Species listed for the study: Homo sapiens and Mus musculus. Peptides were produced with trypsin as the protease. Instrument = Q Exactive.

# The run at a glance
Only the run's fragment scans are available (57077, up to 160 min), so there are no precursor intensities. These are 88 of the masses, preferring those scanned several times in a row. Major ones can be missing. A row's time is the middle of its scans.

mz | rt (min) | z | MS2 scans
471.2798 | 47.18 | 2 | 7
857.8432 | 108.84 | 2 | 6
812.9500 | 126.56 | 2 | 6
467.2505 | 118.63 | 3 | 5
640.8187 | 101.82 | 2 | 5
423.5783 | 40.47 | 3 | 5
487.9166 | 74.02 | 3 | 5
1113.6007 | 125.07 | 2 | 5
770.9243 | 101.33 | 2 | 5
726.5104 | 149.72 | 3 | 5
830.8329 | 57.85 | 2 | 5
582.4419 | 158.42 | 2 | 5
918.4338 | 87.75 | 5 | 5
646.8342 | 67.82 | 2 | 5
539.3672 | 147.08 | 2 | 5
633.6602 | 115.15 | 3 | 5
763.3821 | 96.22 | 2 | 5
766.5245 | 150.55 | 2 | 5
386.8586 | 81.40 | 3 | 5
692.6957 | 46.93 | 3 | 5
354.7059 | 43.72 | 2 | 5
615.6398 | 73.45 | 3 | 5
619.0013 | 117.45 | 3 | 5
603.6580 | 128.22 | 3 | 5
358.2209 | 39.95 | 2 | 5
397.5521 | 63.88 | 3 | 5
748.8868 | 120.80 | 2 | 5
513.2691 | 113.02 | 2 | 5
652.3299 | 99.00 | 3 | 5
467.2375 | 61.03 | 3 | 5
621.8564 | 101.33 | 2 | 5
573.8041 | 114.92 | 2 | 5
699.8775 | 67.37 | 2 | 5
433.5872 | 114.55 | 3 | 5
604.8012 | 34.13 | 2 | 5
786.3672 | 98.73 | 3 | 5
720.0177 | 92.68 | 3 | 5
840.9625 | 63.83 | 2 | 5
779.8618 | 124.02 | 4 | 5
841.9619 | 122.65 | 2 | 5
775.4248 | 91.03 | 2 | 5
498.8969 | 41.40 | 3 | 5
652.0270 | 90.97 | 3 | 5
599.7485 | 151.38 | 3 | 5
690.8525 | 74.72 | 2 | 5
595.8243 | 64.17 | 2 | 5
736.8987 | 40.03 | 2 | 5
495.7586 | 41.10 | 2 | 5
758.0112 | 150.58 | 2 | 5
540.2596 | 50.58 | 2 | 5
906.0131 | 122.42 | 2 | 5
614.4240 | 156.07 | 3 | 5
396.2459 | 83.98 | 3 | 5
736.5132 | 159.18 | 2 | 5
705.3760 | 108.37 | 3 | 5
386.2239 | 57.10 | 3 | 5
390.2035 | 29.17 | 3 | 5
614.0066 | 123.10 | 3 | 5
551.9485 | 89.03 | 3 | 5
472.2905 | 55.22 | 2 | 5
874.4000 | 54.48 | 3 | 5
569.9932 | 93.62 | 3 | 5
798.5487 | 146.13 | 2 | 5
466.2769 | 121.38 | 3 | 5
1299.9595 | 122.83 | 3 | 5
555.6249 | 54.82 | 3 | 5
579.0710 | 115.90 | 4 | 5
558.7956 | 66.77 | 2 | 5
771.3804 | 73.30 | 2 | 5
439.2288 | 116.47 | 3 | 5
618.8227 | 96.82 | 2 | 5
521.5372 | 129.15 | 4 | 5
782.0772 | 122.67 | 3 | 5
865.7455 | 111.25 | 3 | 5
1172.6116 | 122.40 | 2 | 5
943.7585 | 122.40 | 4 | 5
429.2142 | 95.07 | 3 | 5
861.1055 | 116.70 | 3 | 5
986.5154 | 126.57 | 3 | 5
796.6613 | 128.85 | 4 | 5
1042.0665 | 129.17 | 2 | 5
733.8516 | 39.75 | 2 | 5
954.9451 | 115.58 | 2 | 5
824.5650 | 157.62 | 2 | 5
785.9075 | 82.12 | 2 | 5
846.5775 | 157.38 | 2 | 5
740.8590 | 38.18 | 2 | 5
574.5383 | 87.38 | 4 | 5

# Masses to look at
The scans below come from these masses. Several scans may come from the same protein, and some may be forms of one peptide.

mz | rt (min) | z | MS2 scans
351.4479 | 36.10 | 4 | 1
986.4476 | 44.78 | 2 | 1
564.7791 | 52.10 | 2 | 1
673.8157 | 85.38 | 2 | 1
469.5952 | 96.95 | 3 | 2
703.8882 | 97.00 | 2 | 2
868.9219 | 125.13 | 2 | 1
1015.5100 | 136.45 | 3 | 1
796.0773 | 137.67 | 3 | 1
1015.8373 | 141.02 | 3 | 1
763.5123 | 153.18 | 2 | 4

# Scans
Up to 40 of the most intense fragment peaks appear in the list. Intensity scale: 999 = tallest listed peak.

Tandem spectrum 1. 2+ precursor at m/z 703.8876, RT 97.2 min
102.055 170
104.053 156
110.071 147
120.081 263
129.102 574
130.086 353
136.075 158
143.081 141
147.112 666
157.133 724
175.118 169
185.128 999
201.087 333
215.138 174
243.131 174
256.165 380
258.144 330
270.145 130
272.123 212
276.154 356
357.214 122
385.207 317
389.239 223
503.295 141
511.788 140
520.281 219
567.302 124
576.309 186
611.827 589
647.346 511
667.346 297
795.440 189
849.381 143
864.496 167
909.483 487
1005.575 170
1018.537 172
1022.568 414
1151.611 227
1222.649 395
Identified fragments: y1 +K 147.112 | y2 +E 276.154 | y3 +L 389.239 | y4 +M 520.281 | y5 +F 667.346 | y6 +K 795.440 | y7 +N 909.483 | y8 +L 1022.568 | y8++ 511.788 | y9 +E 1151.611 | y9++ 576.309 | y10 +A 1222.649 | y10++ 611.827 | y11++ +A 647.346 | b2 +LA 185.128 | b3 +A 256.165 | b4 +E 385.207 | b9 1018.537 | y1-H2O 129.102 | y1-NH3 130.086 | y2-H2O 258.144 | y9-H2O++ 567.302 | a2 157.133 | a4 357.214 | int. AA 143.081 | int. AE 201.087 | int. EL-CO 215.138 | int. EL 243.131 | int. AAE 272.123 | int. LNKF 503.295 | imm(E) 102.055 | imm(M) 104.053 | imm(F) 120.081
What it could be:
- LAAELNKFMLEK (almost certain)

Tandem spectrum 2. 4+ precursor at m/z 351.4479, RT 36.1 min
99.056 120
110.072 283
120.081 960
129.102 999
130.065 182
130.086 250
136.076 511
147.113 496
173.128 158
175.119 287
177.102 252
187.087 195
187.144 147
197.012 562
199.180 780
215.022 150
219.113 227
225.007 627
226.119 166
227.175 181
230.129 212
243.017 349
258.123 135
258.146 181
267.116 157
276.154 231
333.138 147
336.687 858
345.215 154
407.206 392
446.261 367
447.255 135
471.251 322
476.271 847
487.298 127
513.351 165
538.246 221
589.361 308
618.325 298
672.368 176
Identified fragments: y1 +K 147.113 | y4 +DGK 447.255 | y6 +PQ 672.368 | y6++ 336.687 | b4 471.251 | b5 +F 618.325 | y1-H2O 129.102 | y1-NH3 130.086 | b2-NH3 226.119 | imm(F) 120.081
What it could be:
- NKEVFIPQDGKK (highly likely)

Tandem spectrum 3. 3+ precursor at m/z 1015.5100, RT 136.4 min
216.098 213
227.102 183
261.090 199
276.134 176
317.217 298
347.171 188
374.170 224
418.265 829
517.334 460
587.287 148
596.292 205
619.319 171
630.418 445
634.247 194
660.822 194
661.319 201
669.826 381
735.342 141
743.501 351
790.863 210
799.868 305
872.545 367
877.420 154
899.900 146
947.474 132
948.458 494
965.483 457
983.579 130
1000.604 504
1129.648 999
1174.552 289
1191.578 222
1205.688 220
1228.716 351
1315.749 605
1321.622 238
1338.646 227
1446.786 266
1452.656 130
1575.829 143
Identified fragments: y3 +GIK 317.217 | y4 +T 418.265 | y5 +V 517.334 | y6 +L 630.418 | y7 +I 743.501 | y8 +E 872.545 | y9 +Q 1000.604 | y10 +E 1129.648 | y11 +V 1228.716 | y12 +S 1315.749 | y13 +M 1446.786 | y14 +E 1575.829 | b2 +QF 276.134 | b3 +A 347.171 | b9 965.483 | b11 +PE 1191.578 | b11++ 596.292 | b12 +F 1338.646 | b12++ 669.826 | b13++ +M 735.342 | b14++ +E 799.868 | y9-NH3 983.579 | b8-NH3 877.420 | b9-H2O 947.474 | b9-NH3 948.458 | b11-NH3 1174.552 | b11-H2O++ 587.287 | b12-NH3 1321.622 | b12-H2O++ 660.822 | b12-NH3++ 661.319 | b13-NH3 1452.656 | b14-H2O++ 790.863 | b16-H2O++ 899.900 | int. PE 227.102 | int. ME 261.090 | int. PEF 374.170 | int. PIHAEA 619.319
What it could be:
- QFAPIHAEAPEFMEMSVEQEILVTGIK (almost certain)

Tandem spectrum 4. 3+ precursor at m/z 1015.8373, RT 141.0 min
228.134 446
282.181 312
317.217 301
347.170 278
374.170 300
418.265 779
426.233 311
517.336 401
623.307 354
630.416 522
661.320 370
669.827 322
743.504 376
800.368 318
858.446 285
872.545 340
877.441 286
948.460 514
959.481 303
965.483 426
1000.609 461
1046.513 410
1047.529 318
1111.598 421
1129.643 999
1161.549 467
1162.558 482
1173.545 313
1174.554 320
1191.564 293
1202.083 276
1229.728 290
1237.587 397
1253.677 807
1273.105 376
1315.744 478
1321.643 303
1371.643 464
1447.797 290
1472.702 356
Identified fragments: y3 +GIK 317.217 | y4 +T 418.265 | y5 +V 517.336 | y6 +L 630.416 | y7 +I 743.504 | y8 +E 872.545 | y9 +Q 1000.609 | y10 +E 1129.643 | y12 +SV 1315.744 | b3 +QFA 347.170 | b9 965.483 | b11 +PE 1191.564 | b12++ +F 669.827 | b9-NH3 948.460 | b11-NH3 1174.554 | b12-NH3++ 661.320 | int. API 282.181 | int. PEF 374.170
What it could be:
- QFAPIHAEAPEFMEMSVEQEILVTGIK selected as M+1 (about even)

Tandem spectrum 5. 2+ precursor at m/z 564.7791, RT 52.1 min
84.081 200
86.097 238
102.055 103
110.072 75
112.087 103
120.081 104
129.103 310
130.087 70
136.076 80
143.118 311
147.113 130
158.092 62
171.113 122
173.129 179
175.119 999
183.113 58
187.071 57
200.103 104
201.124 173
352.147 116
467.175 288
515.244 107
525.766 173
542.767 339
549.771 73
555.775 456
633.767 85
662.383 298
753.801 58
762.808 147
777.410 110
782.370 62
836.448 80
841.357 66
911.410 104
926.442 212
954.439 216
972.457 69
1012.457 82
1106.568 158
Identified fragments: y1 +R 175.119 | y6 662.383 | y7 +D 777.410 | y9++ +TE(+21.98) 515.244 | b2 +VT 201.124 | b3 +E(+21.98) 352.147 | b4 +D 467.175 | b8 841.357 | b9 +L 954.439 | y1-NH3 158.092 | y8-NH3 911.410 | y9-NH3 1012.457 | b2-H2O 183.113 | a2 173.129 | a9 926.442 | parent-H2O++ 555.775 | imm(L/I) 86.097 | imm(R-NH3) 112.087
What it could be:
- VTEDTSSVLR with a sodium ion in place of a proton (+21.982 Da) (unlocalised) (highly likely)

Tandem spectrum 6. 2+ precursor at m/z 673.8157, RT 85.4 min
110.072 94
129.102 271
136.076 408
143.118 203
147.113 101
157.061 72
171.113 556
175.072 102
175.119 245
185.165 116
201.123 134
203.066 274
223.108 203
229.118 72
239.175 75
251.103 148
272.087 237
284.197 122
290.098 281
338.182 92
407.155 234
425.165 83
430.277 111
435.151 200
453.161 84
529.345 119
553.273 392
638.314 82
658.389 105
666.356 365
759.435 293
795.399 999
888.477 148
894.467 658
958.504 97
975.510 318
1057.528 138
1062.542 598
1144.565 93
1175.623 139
Identified fragments: y1 +R 175.119 | y2 +Y 338.182 | y4 +SQ 553.273 | y5 +L 666.356 | y6 +E 795.399 | y7 +V 894.467 | y8 +Y 1057.528 | y9 +S 1144.565 | b2 +SD 203.066 | b3 +S 290.098 | b4 +Y 453.161 | b3-H2O 272.087 | b4-H2O 435.151 | a2 175.072 | a4 425.165 | int. LS 201.123 | int. SY-CO 223.108 | int. VE 229.118 | int. SY 251.103 | imm(Y) 136.076
What it could be:
- SDSYVELSQYR (almost certain)

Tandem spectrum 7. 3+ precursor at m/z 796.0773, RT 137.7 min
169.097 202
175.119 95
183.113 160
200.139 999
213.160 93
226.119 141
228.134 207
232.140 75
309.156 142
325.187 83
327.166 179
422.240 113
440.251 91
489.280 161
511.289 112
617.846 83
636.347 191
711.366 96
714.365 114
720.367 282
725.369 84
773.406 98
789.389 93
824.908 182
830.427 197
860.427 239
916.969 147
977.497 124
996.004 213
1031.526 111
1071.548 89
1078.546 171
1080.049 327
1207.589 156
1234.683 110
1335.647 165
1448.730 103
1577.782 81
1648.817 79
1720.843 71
Identified fragments: y1 +R 175.119 | y2 +G 232.140 | y5 +GSL 489.280 | y6 +F 636.347 | y7 +H 773.406 | y8 +G 830.427 | y9 +F 977.497 | y10 +T 1078.546 | y11 +E 1207.589 | y12 +Q 1335.647 | y13 +L 1448.730 | y14 +Q(+0.98) 1577.782 | y14++ 789.389 | y15 +A 1648.817 | y15++ 824.908 | y16++ +A 860.427 | y17++ +L 916.969 | y19++ +GT 996.004 | y20++ +A 1031.526 | y21++ +P 1080.049 | y21+++ 720.367 | b2 +NL 228.134 | b3 +P 325.187 | a2 200.139 | int. PA 169.097 | int. PAG 226.119 | int. PAGT 327.166 | int. PAGTL 440.251 | int. PAGTLA 511.289
What it could be:
- NLPAGTLAAQ(+0.98)LQETFGHFGSLGR (highly likely)

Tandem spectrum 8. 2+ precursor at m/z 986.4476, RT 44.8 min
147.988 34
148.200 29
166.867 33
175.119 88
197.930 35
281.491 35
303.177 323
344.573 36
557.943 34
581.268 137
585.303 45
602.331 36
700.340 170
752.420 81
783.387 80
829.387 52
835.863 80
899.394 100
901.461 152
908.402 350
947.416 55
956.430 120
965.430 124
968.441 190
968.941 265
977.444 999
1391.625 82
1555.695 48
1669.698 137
Identified fragments: y1 +R 175.119 | y3 +AG 303.177 | y5 +YD 581.268 | b6 585.303 | b7 +D 700.340 | b8 +E 829.387 | b12 1391.625 | b14 +YD 1669.698 | b16++ +AG 899.394 | parent-H2O++ 977.444
What it could be:
- SGGQVRDEYRQDYDAGR (highly likely)

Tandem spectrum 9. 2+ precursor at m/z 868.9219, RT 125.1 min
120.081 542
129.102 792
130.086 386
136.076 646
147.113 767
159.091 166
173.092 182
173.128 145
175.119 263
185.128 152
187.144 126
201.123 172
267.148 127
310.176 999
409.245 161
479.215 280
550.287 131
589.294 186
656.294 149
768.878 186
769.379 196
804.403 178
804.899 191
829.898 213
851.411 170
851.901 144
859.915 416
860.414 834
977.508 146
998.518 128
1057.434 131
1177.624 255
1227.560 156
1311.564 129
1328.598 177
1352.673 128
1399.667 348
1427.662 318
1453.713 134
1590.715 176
Identified fragments: -
What it could be: not identified

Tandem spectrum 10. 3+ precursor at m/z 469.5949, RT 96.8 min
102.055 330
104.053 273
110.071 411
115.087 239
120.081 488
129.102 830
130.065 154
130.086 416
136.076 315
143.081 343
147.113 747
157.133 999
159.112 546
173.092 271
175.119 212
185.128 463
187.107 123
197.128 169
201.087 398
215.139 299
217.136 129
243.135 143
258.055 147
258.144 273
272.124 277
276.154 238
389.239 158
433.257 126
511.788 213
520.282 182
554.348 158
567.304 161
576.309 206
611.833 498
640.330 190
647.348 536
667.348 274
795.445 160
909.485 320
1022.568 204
Same neutral mass as scan 1, in a different charge state and at about the same time. The peaks in common include that scan's y5, y6, y7, y8, y8++, y9++, y10++ and y11++.
Identified fragments: y1 +K 147.113 | y2 +E 276.154 | y3 +L 389.239 | y4 +M 520.282 | y5 +F 667.348 | y6 +K 795.445 | y7 +N 909.485 | y8 +L 1022.568 | y8++ 511.788 | y9++ +E 576.309 | y10++ +A 611.833 | y11++ +A 647.348 | b2 +LA 185.128 | y1-H2O 129.102 | y1-NH3 130.086 | y2-H2O 258.144 | y9-H2O++ 567.304 | a2 157.133 | int. AA-CO 115.087 | int. AA 143.081 | int. AE-CO 173.092 | int. AE 201.087 | int. EL-CO 215.139 | int. EL 243.135 | int. AAE 272.124 | imm(E) 102.055 | imm(M) 104.053 | imm(F) 120.081
What it could be:
- LAAELNKFMLEK (almost certain)

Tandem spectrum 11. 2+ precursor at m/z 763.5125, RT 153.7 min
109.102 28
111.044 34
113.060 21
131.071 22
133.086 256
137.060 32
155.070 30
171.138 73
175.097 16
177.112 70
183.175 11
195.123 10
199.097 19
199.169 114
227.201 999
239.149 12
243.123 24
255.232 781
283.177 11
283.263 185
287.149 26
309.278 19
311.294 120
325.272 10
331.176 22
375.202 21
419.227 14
Identified fragments: -
What it could be: no peptide assigned

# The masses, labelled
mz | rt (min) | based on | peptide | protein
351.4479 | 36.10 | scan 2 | NKEVFIPQDGKK | CARS1
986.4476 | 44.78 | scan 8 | SGGQVRDEYRQDYDAGR | NCBP2
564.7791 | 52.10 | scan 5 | VTEDTSSVLR with a sodium ion in place of a proton (+21.982 Da); the site is not settled | PCCA
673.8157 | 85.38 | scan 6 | SDSYVELSQYR | NCBP2
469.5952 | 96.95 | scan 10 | LAAELNKFMLEK | PCCA
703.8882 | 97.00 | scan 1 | LAAELNKFMLEK | PCCA
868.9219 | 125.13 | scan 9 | unassigned | -
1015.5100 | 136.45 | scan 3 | QFAPIHAEAPEFMEMSVEQEILVTGIK | ATP5F1B
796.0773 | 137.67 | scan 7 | NLPAGTLAAQ(+0.98)LQETFGHFGSLGR | RBM19
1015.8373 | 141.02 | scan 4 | QFAPIHAEAPEFMEMSVEQEILVTGIK selected as M+1 (uncertain) | ATP5F1B, if the peptide is right
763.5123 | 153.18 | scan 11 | unassigned | -

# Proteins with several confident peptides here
- Scans 1, 5 and 10: 2 peptides of Propionyl-CoA carboxylase alpha chain, mitochondrial (PCCA, P05165). These scans cover residues 642-663 of its 728 residues.
- Scans 6 and 8: 2 peptides of Nuclear cap-binding protein subunit 2 (NCBP2, P52298). These scans cover residues 11-21 and 130-146 of its 156 residues.